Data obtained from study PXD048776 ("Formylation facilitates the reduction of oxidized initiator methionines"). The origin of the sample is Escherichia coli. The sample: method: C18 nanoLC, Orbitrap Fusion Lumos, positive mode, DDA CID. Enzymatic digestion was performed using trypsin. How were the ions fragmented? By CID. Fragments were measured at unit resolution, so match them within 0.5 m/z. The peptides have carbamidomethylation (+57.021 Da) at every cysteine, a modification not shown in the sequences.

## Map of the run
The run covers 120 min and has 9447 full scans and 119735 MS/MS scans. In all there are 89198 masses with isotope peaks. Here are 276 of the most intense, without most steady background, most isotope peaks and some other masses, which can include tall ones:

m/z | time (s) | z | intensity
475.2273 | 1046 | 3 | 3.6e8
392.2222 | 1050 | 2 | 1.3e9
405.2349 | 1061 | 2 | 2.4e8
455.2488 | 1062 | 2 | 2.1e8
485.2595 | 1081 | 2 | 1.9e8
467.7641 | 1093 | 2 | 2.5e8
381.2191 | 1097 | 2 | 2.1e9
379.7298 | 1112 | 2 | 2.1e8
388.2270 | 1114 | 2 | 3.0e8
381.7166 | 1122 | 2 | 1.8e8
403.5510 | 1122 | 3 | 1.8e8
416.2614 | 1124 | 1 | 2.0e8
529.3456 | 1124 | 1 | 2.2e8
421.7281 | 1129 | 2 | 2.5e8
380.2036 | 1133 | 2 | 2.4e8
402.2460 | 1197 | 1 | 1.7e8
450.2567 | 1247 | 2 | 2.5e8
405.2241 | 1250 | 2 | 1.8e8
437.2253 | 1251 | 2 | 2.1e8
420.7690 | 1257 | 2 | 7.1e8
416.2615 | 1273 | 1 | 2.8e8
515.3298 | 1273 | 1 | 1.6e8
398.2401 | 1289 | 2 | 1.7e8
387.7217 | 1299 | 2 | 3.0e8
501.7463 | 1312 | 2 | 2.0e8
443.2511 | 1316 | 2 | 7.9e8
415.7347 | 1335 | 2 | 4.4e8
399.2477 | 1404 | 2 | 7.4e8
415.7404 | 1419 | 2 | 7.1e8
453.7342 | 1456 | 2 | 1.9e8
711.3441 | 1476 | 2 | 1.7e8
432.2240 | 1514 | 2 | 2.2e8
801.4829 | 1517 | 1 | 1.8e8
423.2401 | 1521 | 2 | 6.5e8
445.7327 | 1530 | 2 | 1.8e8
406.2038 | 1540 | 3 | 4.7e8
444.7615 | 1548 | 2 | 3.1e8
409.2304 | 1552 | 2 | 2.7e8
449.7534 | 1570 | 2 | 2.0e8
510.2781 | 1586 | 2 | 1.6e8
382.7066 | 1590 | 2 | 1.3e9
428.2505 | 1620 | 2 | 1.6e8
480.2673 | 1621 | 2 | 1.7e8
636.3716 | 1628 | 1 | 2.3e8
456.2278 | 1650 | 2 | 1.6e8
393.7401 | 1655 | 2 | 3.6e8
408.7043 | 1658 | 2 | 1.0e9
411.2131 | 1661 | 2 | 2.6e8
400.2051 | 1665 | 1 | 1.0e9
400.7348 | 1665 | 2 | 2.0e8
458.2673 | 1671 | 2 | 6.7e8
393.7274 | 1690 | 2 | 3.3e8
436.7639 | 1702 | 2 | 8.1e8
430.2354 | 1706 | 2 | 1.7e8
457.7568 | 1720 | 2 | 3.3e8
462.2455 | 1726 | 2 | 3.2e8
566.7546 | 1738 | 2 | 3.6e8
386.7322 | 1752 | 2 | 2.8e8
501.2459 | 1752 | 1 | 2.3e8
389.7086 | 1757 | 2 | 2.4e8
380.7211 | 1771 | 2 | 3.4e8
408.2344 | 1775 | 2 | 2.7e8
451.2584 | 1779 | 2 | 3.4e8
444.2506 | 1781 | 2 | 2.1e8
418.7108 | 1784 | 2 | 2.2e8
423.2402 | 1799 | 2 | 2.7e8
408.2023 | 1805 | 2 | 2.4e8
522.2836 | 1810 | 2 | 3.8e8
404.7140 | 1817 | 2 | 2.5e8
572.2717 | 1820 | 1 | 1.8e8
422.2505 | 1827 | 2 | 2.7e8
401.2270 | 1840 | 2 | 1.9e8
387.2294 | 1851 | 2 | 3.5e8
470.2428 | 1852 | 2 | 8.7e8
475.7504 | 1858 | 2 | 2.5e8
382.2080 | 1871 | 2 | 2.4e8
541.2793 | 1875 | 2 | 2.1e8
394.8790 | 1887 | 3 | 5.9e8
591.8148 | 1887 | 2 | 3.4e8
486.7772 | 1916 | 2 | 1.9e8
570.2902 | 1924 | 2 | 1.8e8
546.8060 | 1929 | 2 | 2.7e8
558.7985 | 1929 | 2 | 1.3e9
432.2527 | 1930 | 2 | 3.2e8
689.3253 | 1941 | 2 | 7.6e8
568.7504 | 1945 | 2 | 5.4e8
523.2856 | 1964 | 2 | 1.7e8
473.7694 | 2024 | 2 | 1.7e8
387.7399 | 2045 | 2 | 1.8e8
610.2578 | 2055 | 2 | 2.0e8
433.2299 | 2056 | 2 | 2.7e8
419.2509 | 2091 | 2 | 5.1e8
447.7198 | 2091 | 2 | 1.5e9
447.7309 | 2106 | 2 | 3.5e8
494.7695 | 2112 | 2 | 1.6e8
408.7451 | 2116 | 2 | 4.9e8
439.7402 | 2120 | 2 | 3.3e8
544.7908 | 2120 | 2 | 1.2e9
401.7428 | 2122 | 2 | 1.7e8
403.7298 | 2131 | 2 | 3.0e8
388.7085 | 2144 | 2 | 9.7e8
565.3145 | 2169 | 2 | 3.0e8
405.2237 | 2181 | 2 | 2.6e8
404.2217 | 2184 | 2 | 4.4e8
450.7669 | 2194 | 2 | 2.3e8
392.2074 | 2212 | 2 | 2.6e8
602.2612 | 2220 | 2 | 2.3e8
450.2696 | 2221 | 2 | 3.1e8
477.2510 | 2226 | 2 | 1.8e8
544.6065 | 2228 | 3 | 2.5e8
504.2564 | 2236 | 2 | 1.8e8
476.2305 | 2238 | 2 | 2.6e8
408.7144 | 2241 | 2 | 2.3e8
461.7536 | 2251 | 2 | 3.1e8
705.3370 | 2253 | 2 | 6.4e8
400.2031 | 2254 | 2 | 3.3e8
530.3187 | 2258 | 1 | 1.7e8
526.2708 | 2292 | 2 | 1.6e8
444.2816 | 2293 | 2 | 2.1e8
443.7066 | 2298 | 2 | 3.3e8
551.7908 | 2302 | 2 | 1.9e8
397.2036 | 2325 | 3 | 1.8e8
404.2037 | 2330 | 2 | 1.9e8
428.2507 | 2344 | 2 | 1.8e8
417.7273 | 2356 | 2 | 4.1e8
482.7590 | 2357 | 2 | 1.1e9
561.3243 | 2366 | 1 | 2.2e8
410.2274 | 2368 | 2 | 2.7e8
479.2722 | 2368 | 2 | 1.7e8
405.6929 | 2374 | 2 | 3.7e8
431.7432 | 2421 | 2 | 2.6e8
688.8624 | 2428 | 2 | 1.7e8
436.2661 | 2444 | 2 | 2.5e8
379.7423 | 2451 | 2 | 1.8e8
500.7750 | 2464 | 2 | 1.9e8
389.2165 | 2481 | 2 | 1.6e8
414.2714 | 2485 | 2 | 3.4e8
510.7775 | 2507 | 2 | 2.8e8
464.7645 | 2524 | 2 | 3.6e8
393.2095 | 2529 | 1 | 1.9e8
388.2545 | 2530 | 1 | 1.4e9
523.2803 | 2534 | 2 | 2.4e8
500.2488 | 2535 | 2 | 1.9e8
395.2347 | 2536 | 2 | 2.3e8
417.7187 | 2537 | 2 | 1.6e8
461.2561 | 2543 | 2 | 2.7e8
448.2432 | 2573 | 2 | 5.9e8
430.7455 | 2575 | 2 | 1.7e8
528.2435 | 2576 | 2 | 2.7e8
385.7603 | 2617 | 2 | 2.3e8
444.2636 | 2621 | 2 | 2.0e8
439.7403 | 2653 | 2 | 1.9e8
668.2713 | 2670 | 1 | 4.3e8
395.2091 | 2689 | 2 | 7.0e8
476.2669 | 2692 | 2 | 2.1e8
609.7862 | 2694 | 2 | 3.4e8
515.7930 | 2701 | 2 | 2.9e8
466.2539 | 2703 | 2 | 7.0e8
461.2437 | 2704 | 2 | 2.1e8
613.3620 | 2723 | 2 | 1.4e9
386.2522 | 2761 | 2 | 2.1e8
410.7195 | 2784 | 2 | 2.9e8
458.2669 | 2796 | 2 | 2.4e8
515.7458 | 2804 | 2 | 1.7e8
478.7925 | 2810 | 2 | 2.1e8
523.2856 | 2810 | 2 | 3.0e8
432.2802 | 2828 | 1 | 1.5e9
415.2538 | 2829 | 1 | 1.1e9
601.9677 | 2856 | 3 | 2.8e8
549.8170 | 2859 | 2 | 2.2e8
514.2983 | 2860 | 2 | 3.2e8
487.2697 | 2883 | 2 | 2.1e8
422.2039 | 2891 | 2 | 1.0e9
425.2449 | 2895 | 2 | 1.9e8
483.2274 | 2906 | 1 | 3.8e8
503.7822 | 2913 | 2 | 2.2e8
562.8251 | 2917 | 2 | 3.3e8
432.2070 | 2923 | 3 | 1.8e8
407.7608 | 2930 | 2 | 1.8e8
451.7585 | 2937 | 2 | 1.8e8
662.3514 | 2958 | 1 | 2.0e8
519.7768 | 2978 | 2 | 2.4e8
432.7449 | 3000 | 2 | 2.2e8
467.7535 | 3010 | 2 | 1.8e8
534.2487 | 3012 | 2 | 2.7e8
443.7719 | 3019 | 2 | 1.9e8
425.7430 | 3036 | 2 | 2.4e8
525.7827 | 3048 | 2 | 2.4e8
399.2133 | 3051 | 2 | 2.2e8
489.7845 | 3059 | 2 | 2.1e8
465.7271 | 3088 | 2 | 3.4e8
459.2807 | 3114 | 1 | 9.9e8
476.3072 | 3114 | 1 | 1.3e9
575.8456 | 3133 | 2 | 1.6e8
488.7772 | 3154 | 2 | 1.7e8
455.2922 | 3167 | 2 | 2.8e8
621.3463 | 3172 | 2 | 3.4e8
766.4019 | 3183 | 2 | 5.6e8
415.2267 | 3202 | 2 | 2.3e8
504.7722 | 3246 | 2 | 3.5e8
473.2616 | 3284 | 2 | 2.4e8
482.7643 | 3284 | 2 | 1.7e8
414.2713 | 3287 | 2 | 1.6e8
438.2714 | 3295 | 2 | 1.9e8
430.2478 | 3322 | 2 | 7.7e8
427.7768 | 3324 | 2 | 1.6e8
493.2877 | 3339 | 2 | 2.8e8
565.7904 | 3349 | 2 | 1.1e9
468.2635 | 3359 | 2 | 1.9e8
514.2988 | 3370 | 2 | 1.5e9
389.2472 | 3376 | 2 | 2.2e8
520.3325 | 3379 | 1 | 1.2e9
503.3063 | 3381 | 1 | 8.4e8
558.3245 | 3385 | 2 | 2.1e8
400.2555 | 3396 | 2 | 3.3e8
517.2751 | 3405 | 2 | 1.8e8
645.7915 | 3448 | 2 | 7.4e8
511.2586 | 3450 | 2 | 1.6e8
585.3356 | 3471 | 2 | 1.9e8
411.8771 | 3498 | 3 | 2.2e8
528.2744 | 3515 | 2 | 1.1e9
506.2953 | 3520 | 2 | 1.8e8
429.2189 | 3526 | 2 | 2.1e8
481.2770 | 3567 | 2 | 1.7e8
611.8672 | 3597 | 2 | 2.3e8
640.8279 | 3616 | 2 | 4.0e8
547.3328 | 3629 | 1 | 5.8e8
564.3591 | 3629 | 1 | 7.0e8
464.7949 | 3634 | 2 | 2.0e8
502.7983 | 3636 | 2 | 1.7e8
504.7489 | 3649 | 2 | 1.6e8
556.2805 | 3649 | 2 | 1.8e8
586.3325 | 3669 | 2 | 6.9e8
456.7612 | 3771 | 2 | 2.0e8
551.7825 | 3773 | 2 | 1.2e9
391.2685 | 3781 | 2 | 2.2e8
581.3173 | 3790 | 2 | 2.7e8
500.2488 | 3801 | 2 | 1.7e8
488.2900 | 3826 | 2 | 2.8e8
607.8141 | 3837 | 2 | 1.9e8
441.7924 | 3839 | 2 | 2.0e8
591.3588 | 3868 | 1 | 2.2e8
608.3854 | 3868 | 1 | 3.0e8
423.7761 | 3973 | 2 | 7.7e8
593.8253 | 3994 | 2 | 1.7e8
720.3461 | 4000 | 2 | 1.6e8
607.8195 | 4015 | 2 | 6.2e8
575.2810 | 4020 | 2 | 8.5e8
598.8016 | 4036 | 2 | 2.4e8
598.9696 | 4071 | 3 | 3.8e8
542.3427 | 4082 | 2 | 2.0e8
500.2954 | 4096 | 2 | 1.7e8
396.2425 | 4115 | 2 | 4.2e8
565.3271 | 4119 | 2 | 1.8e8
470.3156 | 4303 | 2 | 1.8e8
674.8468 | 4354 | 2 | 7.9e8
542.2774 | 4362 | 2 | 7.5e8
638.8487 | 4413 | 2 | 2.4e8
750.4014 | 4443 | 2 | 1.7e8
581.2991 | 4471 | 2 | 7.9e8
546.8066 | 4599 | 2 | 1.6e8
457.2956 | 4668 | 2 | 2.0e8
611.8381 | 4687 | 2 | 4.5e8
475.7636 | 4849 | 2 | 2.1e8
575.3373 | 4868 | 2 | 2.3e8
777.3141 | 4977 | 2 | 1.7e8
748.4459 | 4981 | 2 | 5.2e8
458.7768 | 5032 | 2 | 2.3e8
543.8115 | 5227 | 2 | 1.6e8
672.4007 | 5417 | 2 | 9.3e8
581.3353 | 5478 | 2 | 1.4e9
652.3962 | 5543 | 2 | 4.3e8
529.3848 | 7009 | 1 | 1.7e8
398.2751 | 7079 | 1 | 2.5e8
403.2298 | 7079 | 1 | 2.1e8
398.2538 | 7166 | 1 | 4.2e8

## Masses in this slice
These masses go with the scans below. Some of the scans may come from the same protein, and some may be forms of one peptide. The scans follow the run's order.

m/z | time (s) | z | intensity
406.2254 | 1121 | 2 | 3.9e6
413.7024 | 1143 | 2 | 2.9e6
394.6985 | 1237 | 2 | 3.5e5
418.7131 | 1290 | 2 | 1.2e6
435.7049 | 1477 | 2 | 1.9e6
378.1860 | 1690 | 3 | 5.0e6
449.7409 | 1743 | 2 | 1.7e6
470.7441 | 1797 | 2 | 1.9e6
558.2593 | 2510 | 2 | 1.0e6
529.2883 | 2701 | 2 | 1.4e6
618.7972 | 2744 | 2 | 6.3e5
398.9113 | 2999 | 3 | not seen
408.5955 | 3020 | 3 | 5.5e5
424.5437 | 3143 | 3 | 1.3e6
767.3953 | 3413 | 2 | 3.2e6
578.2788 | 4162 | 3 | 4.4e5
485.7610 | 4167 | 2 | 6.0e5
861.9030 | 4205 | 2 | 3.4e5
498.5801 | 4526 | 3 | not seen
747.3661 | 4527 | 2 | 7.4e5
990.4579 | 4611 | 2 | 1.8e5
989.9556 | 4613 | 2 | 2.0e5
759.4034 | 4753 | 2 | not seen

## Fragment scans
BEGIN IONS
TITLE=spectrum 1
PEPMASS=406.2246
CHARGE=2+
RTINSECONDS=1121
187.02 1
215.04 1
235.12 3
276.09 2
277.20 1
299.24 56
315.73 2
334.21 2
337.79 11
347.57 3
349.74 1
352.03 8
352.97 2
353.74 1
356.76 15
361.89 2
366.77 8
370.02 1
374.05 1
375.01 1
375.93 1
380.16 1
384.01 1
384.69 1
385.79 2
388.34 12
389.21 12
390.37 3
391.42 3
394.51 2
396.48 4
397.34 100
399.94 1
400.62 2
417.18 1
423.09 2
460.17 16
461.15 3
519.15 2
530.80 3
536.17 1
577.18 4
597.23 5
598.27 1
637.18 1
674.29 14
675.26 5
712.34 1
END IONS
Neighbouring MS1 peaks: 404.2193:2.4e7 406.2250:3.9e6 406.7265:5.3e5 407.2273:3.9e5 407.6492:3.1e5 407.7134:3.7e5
Identified fragments:
276.09 y2
299.24 y5^2+
347.57 y6-18^2+
352.03 b3
352.97 b3 isotope
356.76 y6^2+
397.34 precursor-18^2+
423.09 b4
460.17 y4
461.15 y4 isotope
597.23 y5
598.27 y5 isotope
First choice: VDHALTR
Confidence: 99%
Other candidates: none in contention

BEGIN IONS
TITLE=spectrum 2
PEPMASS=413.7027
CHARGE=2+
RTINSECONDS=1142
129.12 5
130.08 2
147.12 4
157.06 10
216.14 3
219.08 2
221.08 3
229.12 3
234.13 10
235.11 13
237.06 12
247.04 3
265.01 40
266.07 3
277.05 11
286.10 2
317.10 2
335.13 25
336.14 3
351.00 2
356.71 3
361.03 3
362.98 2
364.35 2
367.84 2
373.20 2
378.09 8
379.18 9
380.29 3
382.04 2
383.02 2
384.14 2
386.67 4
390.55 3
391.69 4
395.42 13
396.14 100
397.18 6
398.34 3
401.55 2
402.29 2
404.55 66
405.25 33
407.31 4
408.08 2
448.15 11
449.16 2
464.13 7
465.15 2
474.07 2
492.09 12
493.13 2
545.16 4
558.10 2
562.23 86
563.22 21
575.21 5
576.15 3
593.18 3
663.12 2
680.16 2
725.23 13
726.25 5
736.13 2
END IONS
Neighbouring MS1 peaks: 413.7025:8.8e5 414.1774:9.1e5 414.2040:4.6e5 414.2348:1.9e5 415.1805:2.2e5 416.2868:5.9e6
Identified fragments:
129.12 y1-18
147.12 y1
234.13 y2
237.06 a2
247.04 b2-18
265.01 b2
335.13 y3
351.00 a3
361.03 b3-18
379.18 b3
380.29 b3 isotope
404.55 precursor-18^2+
448.15 y4
449.16 y4 isotope
464.13 a4
474.07 b4-18
492.09 b4
493.13 b4 isotope
562.23 y5
563.22 y5 isotope
575.21 b5-18
593.18 b5
680.16 b6
725.23 y6
726.25 y6 isotope
First choice: TM(diox)NITSK
Confidence: 90%
Other candidates: none in contention

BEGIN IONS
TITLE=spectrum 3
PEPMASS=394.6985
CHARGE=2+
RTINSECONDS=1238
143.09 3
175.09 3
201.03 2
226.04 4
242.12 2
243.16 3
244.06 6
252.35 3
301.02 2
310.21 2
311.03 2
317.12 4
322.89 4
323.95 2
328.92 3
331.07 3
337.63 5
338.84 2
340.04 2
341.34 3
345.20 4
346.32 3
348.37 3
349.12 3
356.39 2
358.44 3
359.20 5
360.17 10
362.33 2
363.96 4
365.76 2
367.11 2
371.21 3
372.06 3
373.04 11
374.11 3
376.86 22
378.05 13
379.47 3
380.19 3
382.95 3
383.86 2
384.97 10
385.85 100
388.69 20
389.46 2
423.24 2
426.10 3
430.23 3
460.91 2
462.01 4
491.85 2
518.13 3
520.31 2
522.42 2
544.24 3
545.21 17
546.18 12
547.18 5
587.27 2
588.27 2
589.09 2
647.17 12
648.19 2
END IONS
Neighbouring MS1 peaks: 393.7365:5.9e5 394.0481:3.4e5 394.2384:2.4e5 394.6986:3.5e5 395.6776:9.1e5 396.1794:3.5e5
Identified fragments:
175.09 y1
226.04 b2-18
244.06 b2
317.12 y3
331.07 a3
385.85 precursor-18^2+
430.23 y4
545.21 y5
First choice: NEDIAAR
Confidence: 90%
Other candidates: none in contention

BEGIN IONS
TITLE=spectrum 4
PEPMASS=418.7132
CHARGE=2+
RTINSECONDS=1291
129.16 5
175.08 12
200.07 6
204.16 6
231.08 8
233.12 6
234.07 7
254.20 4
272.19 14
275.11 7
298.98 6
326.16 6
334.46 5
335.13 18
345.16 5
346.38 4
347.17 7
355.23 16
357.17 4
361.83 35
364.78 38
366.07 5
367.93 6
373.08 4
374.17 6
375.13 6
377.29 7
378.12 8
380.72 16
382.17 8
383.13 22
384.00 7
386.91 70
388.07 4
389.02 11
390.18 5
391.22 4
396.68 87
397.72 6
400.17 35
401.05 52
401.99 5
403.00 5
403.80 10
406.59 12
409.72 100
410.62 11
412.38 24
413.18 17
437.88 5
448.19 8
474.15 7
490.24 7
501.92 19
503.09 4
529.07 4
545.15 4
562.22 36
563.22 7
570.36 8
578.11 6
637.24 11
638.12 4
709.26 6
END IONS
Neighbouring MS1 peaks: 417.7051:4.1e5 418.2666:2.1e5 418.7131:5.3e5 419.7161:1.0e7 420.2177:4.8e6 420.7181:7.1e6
Compared with scan 2, this peptide measures about 10.02 Da heavier. The peaks in common include scan 2's y2, y3, y4 and y5. Shifted by that mass: scan 2's b2 to 275.11, b3 to 389.02, b4 to 501.92.
Identified fragments:
234.07 y2
275.11 b2
335.13 y3
389.02 b3
409.72 precursor-18^2+
448.19 y4
501.92 b4
503.09 b4 isotope
545.15 y5-17
562.22 y5
563.22 y5 isotope
First choice: (ac)-TMNITSK
Confidence: 98%
Other candidates: none in contention

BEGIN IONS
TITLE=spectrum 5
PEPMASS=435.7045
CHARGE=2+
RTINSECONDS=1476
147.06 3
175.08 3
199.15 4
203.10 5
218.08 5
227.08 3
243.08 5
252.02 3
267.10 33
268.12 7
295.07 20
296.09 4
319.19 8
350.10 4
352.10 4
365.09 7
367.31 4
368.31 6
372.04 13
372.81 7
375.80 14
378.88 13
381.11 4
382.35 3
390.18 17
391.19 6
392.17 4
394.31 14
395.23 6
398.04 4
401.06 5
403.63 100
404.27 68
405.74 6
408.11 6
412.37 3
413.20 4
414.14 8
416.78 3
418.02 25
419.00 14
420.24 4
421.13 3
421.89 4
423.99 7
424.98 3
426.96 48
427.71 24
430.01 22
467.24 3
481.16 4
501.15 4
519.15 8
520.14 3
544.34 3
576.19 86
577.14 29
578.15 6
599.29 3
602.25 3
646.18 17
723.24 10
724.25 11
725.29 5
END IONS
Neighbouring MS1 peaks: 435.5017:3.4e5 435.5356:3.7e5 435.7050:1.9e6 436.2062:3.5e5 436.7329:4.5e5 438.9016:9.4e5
Identified fragments:
147.06 y1
218.08 y2
267.10 a2
295.07 b2
319.19 y3
352.10 b3
390.18 y4
391.19 y4 isotope
426.96 precursor-18^2+
481.16 b4
519.15 y5
520.14 y5 isotope
576.19 y6
577.14 y6 isotope
723.24 y7
724.25 b7
725.29 b7 isotope
First choice: M(ox)FGEATAK
Confidence: 99%
Other candidates: none in contention

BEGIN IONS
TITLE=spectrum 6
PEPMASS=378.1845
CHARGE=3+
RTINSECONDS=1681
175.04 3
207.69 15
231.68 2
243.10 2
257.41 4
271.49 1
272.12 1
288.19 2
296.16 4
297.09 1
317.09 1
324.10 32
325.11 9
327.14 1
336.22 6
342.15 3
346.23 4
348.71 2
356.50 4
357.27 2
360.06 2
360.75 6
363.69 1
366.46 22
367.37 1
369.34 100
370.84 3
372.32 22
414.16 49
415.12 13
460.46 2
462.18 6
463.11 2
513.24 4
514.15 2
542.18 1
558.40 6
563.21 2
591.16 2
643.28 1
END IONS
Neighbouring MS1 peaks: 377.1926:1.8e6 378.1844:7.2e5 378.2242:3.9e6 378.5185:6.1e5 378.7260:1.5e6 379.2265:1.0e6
Identified fragments:
175.04 y1
296.16 y5^2+
336.22 b5^2+
360.75 y6^2+
372.32 precursor-18^3+
414.16 b7-18^2+
462.18 y4
463.11 y4 isotope
First choice: QHFEESSLR
Confidence: 99%
Other candidates: none in contention

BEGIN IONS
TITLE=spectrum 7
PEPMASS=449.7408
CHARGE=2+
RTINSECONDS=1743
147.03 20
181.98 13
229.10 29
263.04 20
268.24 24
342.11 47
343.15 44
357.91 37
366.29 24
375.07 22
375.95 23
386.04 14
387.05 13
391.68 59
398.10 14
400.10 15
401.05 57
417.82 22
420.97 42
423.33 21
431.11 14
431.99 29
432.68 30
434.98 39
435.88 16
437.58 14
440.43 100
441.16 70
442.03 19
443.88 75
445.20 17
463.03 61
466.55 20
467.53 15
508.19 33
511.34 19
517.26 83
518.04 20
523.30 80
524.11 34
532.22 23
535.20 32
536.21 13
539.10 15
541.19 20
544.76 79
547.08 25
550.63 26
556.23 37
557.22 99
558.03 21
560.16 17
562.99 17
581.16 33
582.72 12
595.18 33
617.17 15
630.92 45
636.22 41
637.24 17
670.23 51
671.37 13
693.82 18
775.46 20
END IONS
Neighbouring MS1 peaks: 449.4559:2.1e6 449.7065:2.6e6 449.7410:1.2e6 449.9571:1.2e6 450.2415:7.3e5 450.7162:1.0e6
Identified fragments:
229.10 b2 or y2-17
342.11 b3
440.43 precursor-18^2+
556.23 b5
557.22 y5
558.03 y5 isotope
670.23 y6
671.37 y6 isotope
First choice: NNIDVPAR
Confidence: 90%
Other candidates: none in contention

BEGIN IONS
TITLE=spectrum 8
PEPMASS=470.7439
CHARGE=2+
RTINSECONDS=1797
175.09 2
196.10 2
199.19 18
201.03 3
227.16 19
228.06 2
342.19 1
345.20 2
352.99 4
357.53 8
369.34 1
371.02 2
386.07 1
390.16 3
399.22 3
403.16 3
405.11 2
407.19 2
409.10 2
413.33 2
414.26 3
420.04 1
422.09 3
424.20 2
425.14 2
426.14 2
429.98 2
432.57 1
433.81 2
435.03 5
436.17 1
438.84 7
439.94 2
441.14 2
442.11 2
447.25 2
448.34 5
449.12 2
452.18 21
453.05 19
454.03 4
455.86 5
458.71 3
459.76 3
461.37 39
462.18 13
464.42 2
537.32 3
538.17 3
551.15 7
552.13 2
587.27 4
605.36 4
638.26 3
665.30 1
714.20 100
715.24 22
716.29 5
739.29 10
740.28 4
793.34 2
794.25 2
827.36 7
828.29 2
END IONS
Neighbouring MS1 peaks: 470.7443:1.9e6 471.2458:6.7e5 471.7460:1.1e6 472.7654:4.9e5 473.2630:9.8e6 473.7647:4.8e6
Identified fragments:
199.19 a2
227.16 b2
390.16 b3
414.26 y6^2+
422.09 y3
461.37 precursor-18^2+
551.15 y4
552.13 y4 isotope
714.20 y5
715.24 y5 isotope
827.36 y6
828.29 y6 isotope
First choice: ILYEQM(ox)K
Confidence: 99%
Other candidates: none in contention

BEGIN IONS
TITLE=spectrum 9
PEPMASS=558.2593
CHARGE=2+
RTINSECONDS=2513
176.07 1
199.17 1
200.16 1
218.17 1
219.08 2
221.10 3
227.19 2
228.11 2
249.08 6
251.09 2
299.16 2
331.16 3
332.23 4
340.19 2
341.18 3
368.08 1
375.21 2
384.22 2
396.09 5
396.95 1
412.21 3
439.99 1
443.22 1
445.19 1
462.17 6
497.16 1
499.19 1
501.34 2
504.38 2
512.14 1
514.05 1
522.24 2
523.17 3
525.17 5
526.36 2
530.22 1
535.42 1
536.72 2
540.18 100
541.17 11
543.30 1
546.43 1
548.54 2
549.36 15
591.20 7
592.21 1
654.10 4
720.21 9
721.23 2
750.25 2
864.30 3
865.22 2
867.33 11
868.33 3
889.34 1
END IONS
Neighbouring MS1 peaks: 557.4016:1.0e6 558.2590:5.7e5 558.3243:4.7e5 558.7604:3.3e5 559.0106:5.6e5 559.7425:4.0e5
Identified fragments:
221.10 a2
249.08 b2
396.09 b3
396.95 b3 isotope
462.17 y4
525.17 b4
526.36 b4 isotope
549.36 precursor-18^2+
591.20 y5
592.21 y5 isotope
654.10 b5
720.21 y6
721.23 y6 isotope
867.33 y7
868.33 y7 isotope
First choice: (pyro)-QHFEESSLR
Confidence: 99%
Other candidates: none in contention

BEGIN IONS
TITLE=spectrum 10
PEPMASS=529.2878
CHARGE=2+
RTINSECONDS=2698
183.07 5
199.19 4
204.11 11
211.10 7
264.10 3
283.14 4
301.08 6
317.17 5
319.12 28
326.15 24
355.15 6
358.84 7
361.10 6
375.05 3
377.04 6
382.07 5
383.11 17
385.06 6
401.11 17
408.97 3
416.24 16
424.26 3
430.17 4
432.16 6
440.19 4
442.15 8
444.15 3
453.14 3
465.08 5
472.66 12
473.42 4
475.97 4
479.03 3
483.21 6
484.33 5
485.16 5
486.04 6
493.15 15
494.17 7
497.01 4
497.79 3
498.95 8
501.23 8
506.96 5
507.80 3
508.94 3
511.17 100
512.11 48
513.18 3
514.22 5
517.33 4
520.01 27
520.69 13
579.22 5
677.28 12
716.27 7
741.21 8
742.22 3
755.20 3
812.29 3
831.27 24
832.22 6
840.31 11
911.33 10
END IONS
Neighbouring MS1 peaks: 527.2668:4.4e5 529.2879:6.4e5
Identified fragments:
199.19 a2
317.17 y3
416.24 y7^2+
432.16 y4
472.66 y8^2+
479.03 b4
520.01 precursor-18^2+
579.22 y5
716.27 y6
741.21 b6
742.22 b6 isotope
812.29 b7
831.27 y7
832.22 y7 isotope
911.33 b8
First choice: ILDHFDAVK
Confidence: 99%
Other candidates: none in contention

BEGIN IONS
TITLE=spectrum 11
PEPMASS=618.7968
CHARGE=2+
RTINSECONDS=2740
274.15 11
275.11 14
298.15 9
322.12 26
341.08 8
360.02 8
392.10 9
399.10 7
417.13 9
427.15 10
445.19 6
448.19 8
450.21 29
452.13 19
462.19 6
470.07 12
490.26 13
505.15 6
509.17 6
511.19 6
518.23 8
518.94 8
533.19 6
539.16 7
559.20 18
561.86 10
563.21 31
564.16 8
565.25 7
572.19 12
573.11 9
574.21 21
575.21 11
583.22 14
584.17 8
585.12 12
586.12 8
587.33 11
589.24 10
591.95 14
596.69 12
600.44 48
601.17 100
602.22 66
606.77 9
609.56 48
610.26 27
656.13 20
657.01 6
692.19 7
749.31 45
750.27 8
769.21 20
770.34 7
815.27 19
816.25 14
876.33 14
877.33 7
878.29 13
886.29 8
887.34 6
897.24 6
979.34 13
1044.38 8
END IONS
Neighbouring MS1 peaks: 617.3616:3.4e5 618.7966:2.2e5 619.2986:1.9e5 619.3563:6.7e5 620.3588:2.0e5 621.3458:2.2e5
Identified fragments:
322.12 y2
341.08 b3-18
450.21 y3
470.07 b4-18
490.26 y8^2+
563.21 y4
564.16 y4 isotope
609.56 precursor-18^2+
656.13 b6-18
657.01 b6-18 isotope
692.19 y5
749.31 y6
750.27 y6 isotope
769.21 b7-18
878.29 y7
897.24 b8-18
979.34 y8
1044.38 b9-18
First choice: EQTEGELQFR
Confidence: 99%
Other candidates: none in contention

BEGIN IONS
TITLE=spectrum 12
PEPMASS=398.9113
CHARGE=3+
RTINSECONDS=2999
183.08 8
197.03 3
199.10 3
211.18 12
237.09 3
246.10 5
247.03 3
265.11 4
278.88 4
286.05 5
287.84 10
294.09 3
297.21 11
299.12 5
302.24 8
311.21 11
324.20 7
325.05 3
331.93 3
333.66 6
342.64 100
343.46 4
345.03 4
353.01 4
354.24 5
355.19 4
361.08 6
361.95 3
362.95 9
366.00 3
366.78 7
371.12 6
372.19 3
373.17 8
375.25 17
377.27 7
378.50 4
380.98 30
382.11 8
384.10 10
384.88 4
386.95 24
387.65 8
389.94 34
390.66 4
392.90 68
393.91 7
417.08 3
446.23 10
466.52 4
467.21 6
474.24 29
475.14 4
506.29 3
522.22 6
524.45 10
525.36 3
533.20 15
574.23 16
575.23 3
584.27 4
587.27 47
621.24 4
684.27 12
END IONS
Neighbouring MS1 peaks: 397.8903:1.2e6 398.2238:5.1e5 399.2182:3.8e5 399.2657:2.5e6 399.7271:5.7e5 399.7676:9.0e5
Identified fragments:
211.18 b4^2+
246.10 y2
287.84 y5^2+
302.24 b6-18^2+
311.21 b6^2+
375.25 b7^2+
387.65 y7^2+
392.90 precursor-18^3+
446.23 y4
522.22 b5
574.23 y5
575.23 y5 isotope
621.24 b6
First choice: IHVATVQSLVK
Confidence: 90%
Other candidates: none in contention

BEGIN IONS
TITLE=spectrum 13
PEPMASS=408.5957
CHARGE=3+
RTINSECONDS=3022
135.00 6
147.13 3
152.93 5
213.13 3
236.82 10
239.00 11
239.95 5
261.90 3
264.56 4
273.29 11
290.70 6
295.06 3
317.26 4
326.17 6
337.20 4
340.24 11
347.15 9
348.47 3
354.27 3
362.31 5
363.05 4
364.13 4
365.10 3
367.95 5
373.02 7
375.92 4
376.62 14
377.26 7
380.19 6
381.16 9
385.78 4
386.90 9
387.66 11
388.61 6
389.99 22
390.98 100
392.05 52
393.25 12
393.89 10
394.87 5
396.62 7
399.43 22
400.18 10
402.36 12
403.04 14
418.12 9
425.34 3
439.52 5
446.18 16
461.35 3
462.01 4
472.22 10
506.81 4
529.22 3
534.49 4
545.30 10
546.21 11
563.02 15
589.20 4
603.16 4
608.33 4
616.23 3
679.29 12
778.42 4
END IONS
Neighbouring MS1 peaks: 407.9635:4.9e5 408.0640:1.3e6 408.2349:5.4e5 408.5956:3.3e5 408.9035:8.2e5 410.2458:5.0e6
Identified fragments:
147.13 y1
273.29 y5^2+
340.24 b7^2+
347.15 y3
380.19 b4-18
389.99 b8^2+
446.18 y4
534.49 y10^2+
545.30 y5
563.02 y11^2+
608.33 b6
616.23 y6
679.29 b7
778.42 b8
First choice: VGLKPIAVVEAK
Confidence: 99%
Other candidates: none in contention

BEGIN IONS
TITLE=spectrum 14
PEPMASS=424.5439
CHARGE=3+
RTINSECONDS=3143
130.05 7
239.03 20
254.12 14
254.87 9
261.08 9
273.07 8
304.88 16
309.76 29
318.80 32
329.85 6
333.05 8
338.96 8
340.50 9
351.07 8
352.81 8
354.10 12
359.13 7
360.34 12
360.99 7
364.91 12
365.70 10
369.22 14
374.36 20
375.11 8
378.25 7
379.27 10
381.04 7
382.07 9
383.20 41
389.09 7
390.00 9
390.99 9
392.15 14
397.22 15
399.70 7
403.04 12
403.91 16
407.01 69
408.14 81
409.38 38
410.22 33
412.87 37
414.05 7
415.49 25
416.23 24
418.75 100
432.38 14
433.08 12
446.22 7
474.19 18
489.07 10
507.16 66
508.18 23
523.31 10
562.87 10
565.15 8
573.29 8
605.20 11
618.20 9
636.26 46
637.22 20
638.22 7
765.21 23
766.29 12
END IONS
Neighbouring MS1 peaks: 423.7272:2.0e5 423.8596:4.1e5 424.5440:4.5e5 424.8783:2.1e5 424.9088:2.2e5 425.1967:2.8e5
Identified fragments:
130.05 y1-17
254.12 y4^2+
261.08 y2
309.76 b6-18^2+ or y5-18^2+
318.80 y5^2+ or b6^2+
354.10 y6^2+
383.20 b7^2+
408.14 y3
418.75 precursor-18^3+
433.08 b8^2+
507.16 y4
508.18 y4 isotope
565.15 b5
618.20 b6-18 or y5-18
636.26 y5 or b6
765.21 b7
766.29 b7 isotope
First choice: GPHWSAEVFNK
Confidence: 99%
Other candidates: none in contention

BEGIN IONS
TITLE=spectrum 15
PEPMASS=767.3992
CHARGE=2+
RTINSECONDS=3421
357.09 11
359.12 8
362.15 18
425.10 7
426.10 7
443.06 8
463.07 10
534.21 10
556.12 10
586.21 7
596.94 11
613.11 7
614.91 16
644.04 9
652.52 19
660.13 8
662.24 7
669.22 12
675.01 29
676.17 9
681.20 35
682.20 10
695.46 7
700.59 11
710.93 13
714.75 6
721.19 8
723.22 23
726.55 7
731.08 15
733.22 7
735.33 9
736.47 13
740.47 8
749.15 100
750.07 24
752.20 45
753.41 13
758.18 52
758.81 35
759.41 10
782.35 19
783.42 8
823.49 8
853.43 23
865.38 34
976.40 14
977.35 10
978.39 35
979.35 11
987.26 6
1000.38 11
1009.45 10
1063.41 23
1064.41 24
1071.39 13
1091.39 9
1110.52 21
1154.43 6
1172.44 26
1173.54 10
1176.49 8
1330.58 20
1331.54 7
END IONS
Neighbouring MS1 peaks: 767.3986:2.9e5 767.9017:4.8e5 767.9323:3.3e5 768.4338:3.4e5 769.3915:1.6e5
Identified fragments:
362.15 y4
425.10 b4-18
443.06 b4
463.07 y5
534.21 y6
556.12 b5
669.22 b6
675.01 y13^2+
681.20 y7
682.20 y7 isotope
752.20 y8
758.18 precursor-18^2+
782.35 b7
783.42 b7 isotope
853.43 b8
865.38 y9
978.39 y10
979.35 y10 isotope
1000.38 b9
1071.39 b10
1091.39 y11
1154.43 b11-18
1172.44 b11
1173.54 b11 isotope
1330.58 b13
First choice: GQQEILLAM(ox)ATGTGK
Confidence: 99%
Other candidates: none in contention

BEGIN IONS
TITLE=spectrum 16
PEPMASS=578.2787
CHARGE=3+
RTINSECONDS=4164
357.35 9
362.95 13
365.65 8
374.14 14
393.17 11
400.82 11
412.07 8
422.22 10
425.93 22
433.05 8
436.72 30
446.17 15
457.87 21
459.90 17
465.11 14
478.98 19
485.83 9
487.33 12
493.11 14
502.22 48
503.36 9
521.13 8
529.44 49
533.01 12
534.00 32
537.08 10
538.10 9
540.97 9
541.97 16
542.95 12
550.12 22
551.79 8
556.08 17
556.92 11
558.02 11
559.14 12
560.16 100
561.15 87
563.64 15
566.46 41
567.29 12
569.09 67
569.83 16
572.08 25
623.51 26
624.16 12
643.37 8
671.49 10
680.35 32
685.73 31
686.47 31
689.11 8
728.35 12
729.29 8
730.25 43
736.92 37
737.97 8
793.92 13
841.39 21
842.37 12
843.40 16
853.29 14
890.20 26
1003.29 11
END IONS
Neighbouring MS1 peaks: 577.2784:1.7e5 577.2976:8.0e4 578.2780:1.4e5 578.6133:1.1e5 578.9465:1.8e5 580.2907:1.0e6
Identified fragments: nothing assigned
First choice: no peptide assigned

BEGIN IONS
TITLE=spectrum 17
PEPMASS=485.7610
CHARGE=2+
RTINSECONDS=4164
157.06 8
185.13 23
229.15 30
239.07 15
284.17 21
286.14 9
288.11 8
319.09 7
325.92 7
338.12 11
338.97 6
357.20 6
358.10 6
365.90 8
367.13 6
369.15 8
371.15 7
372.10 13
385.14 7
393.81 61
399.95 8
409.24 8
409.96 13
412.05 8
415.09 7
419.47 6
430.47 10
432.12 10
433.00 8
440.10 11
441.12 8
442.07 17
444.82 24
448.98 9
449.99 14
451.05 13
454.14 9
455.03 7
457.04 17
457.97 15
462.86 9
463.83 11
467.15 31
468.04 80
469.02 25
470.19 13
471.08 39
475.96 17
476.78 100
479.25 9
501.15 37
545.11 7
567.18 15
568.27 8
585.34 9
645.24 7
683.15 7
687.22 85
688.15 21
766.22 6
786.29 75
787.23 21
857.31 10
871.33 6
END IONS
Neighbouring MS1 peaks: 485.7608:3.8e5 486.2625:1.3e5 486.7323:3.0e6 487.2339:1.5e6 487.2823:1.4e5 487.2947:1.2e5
Identified fragments:
185.13 b2
284.17 b3
338.12 y2
393.81 y5^2+
476.78 precursor-18^2+
501.15 y3
687.22 y4
688.15 y4 isotope
786.29 y5
787.23 y5 isotope
857.31 y6
First choice: LAVWYYR
Confidence: 99%
Other candidates: none in contention

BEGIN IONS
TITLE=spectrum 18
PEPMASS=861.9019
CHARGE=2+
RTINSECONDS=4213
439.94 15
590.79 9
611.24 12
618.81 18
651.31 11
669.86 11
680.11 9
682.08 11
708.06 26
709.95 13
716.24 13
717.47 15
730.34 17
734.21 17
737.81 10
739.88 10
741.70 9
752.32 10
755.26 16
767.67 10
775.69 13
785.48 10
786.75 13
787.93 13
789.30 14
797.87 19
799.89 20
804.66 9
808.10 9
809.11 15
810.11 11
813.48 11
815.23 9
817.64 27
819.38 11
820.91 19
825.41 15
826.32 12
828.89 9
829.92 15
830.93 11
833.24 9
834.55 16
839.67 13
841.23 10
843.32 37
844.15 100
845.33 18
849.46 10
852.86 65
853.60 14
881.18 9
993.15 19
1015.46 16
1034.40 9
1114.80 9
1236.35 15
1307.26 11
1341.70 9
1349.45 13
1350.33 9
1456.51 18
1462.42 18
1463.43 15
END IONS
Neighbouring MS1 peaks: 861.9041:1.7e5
Identified fragments:
680.11 a5
708.06 b5
730.34 y6
809.11 b6
843.32 y7
852.86 precursor-18^2+
993.15 b8
1015.46 y9
1236.35 b10
1349.45 b11
1350.33 b11 isotope
1456.51 y12
1462.42 b12
1463.43 b12 isotope
First choice: HEDM(diox)YTAINELINK
Confidence: 85%
Other candidates: other (15%)

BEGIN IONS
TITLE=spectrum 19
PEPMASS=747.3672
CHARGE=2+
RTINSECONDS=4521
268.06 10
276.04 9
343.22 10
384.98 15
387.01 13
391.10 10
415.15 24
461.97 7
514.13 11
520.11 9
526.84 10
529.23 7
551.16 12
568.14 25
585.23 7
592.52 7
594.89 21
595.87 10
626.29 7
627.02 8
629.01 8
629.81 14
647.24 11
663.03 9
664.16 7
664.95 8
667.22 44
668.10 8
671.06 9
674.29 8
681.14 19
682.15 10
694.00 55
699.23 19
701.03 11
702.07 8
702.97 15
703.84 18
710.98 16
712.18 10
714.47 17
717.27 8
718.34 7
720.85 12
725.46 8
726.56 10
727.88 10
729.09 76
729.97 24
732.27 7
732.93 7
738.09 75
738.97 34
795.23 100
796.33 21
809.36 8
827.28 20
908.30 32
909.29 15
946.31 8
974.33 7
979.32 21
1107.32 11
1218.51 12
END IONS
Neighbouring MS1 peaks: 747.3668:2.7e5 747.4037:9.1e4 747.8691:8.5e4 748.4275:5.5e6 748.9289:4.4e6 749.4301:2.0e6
Identified fragments:
276.04 y2
387.01 b4
391.10 y3
520.11 y4
568.14 b6-18
647.24 y12^2+
667.22 y5
668.10 y5 isotope
681.14 b7-18
682.15 b7-18 isotope
699.23 b7
703.84 y13^2+
795.23 y7
796.33 y7 isotope
809.36 b9-18
827.28 b9
908.30 y8
909.29 y8 isotope
946.31 a10
974.33 b10
979.32 y9
1107.32 y10
1218.51 b12
First choice: SLGEQALGAFEDTR
Confidence: 99%
Other candidates: none in contention

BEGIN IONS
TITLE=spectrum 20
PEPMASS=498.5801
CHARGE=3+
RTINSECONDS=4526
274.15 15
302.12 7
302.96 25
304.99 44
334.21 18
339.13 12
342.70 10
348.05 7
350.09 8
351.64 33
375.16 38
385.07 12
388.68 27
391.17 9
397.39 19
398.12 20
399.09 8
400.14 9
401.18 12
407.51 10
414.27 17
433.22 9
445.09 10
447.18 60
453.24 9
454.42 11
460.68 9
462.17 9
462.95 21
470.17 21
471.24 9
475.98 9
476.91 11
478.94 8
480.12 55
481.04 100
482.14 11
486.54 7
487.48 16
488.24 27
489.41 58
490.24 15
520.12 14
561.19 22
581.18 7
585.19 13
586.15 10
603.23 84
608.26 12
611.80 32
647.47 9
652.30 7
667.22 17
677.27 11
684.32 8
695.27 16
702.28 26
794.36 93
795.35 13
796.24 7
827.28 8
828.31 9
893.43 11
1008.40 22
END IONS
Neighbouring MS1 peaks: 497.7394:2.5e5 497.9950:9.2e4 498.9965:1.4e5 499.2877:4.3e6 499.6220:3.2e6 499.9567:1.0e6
The same neutral mass as scan 19, at another charge and at about the same time. Recurring here: that scan's b9, y3, y4, y5 and y12^2+.
Identified fragments:
350.09 b7^2+
391.17 y3
398.12 y7^2+
414.27 b9^2+
478.94 b10-18^2+
520.12 y4
647.47 y12^2+
667.22 y5
827.28 b9
First choice: SLGEQALGAFEDTR
Confidence: 98%
Other candidates: none in contention

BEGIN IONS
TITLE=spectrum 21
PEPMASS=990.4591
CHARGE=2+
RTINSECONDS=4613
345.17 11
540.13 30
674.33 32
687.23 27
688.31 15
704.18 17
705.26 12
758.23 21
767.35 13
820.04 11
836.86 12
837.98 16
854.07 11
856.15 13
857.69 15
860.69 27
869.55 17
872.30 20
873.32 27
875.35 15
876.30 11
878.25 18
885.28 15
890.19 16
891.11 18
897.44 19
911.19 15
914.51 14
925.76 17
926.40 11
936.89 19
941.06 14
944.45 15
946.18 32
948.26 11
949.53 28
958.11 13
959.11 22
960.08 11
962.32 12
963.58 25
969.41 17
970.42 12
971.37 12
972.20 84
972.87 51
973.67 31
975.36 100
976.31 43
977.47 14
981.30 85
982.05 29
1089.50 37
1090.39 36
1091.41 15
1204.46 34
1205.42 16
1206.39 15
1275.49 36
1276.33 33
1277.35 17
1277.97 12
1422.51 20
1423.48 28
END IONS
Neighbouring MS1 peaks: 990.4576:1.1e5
Identified fragments:
345.17 y3
540.13 b4-17
674.33 y6
687.23 b5-17
688.31 b5-17 isotope
704.18 b5
758.23 b6-17
872.30 b7-18
873.32 b7-17
878.25 y8
890.19 b7
975.36 y9
976.31 y9 isotope
981.30 precursor-18^2+
1089.50 y10
1204.46 y11
1205.42 y11 isotope
1275.49 y12
1276.33 y12 isotope
1422.51 y13
First choice: QNQWFADNPGM(ox)SELGLR picked at isotope +1
Confidence: 95%
Other candidates: QNQWFADNP(ox)GMSELGLR picked at isotope +1 (5%)
These differ only in where the modification sits.

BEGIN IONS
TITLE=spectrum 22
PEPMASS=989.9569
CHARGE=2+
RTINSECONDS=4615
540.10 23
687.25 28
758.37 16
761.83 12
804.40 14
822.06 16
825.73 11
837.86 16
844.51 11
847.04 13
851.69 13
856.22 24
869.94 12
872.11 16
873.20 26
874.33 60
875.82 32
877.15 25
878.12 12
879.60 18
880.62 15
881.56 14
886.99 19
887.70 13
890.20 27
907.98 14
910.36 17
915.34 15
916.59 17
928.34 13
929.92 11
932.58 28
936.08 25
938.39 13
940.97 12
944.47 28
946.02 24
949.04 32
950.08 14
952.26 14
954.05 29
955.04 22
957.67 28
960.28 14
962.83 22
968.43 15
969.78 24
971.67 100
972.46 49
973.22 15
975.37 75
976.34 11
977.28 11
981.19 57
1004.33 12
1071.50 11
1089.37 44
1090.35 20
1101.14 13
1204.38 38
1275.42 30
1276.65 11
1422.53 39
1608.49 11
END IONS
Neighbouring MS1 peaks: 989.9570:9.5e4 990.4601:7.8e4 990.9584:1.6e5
Identified fragments:
540.10 b4-17
873.20 b7-17
890.20 b7
975.37 y9
976.34 y9 isotope
981.19 precursor-18^2+
1004.33 b8
1089.37 y10
1090.35 y10 isotope
1204.38 y11
1275.42 y12
1422.53 y13
1608.49 y14
First choice: QNQWFADNPGM(ox)SELGLR
Confidence: 90%
Other candidates: none in contention

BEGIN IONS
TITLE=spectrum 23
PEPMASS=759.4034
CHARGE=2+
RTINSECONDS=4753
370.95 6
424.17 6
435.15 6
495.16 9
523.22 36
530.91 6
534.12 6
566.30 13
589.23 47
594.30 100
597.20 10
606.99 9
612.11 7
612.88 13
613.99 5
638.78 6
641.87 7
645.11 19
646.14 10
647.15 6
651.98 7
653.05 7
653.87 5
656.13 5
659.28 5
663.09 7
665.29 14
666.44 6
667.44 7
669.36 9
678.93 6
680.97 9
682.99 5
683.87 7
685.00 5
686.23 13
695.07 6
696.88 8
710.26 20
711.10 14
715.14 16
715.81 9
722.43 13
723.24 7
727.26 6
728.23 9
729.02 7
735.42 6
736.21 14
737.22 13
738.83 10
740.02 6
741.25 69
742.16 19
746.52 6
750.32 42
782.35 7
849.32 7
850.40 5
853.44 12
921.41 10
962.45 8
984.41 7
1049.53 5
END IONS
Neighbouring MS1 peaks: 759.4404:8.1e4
Compared with scan 15, the neutral mass is about 15.99 Da lighter. Recurring here: scan 15's b6, b7, b8 and y6. Moved by the same mass: that scan's b9 to 984.41, y7 to 665.29, y8 to 736.21, y9 to 849.32, y10 to 962.45.
Identified fragments:
534.12 y6
665.29 y7
666.44 y7 isotope
669.36 b6
736.21 y8
750.32 precursor-18^2+
782.35 b7
849.32 y9
853.44 b8
962.45 y10
984.41 b9
First choice: GQQEILLAMATGTGK
Confidence: 90%
Other candidates: none in contention

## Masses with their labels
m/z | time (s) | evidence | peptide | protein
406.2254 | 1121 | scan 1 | VDHALTR | hsdR
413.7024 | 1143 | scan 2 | TM(diox)NITSK | yfiA
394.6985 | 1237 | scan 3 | NEDIAAR | hsdR
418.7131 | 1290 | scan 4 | (ac)-TMNITSK | yfiA
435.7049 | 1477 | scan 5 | M(ox)FGEATAK | hsdR
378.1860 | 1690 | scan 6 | QHFEESSLR | hsdR
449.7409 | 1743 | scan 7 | NNIDVPAR | hsdR
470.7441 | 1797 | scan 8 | ILYEQM(ox)K | hsdR
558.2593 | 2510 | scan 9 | (pyro)-QHFEESSLR | hsdR
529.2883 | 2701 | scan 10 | ILDHFDAVK | hsdR
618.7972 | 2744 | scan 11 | EQTEGELQFR | hsdR
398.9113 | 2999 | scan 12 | IHVATVQSLVK | hsdR
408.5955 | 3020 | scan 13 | VGLKPIAVVEAK | hsdR
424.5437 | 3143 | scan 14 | GPHWSAEVFNK | hsdR
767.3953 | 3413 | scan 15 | GQQEILLAM(ox)ATGTGK | hsdR
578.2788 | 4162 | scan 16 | not assigned | -
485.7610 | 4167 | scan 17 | LAVWYYR | hsdR
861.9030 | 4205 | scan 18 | HEDM(diox)YTAINELINK | yfiA
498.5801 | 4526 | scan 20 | SLGEQALGAFEDTR | hsdR
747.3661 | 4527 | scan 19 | SLGEQALGAFEDTR | hsdR
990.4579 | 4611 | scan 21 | QNQWFADNPGM(ox)SELGLR picked at isotope +1 (site uncertain) | hsdR
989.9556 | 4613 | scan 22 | QNQWFADNPGM(ox)SELGLR | hsdR
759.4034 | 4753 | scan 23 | GQQEILLAMATGTGK | hsdR

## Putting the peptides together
- Scans 1, 3, 5, 6, 7, 8, 9, 10, 11, 12, 13, 14, 15, 17, 19, 20, 21, 22 and 23: 15 peptides of Type I restriction enzyme EcoKI endonuclease subunit (hsdR, P08956). These scans cover residues 41-48, 114-120, 303-314, 316-323, 430-446, 463-477, 505-518, 544-554, 585-594, 606-614, 818-824, 950-960, 1050-1058, 1066-1072 and 1093-1099 of its 1170 residues.
- Scans 2, 4 and 18: 2 peptides of Ribosome-associated factor Y (yfiA, P0AD51). These scans cover residues 2-8 and 67-80 of its 113 residues.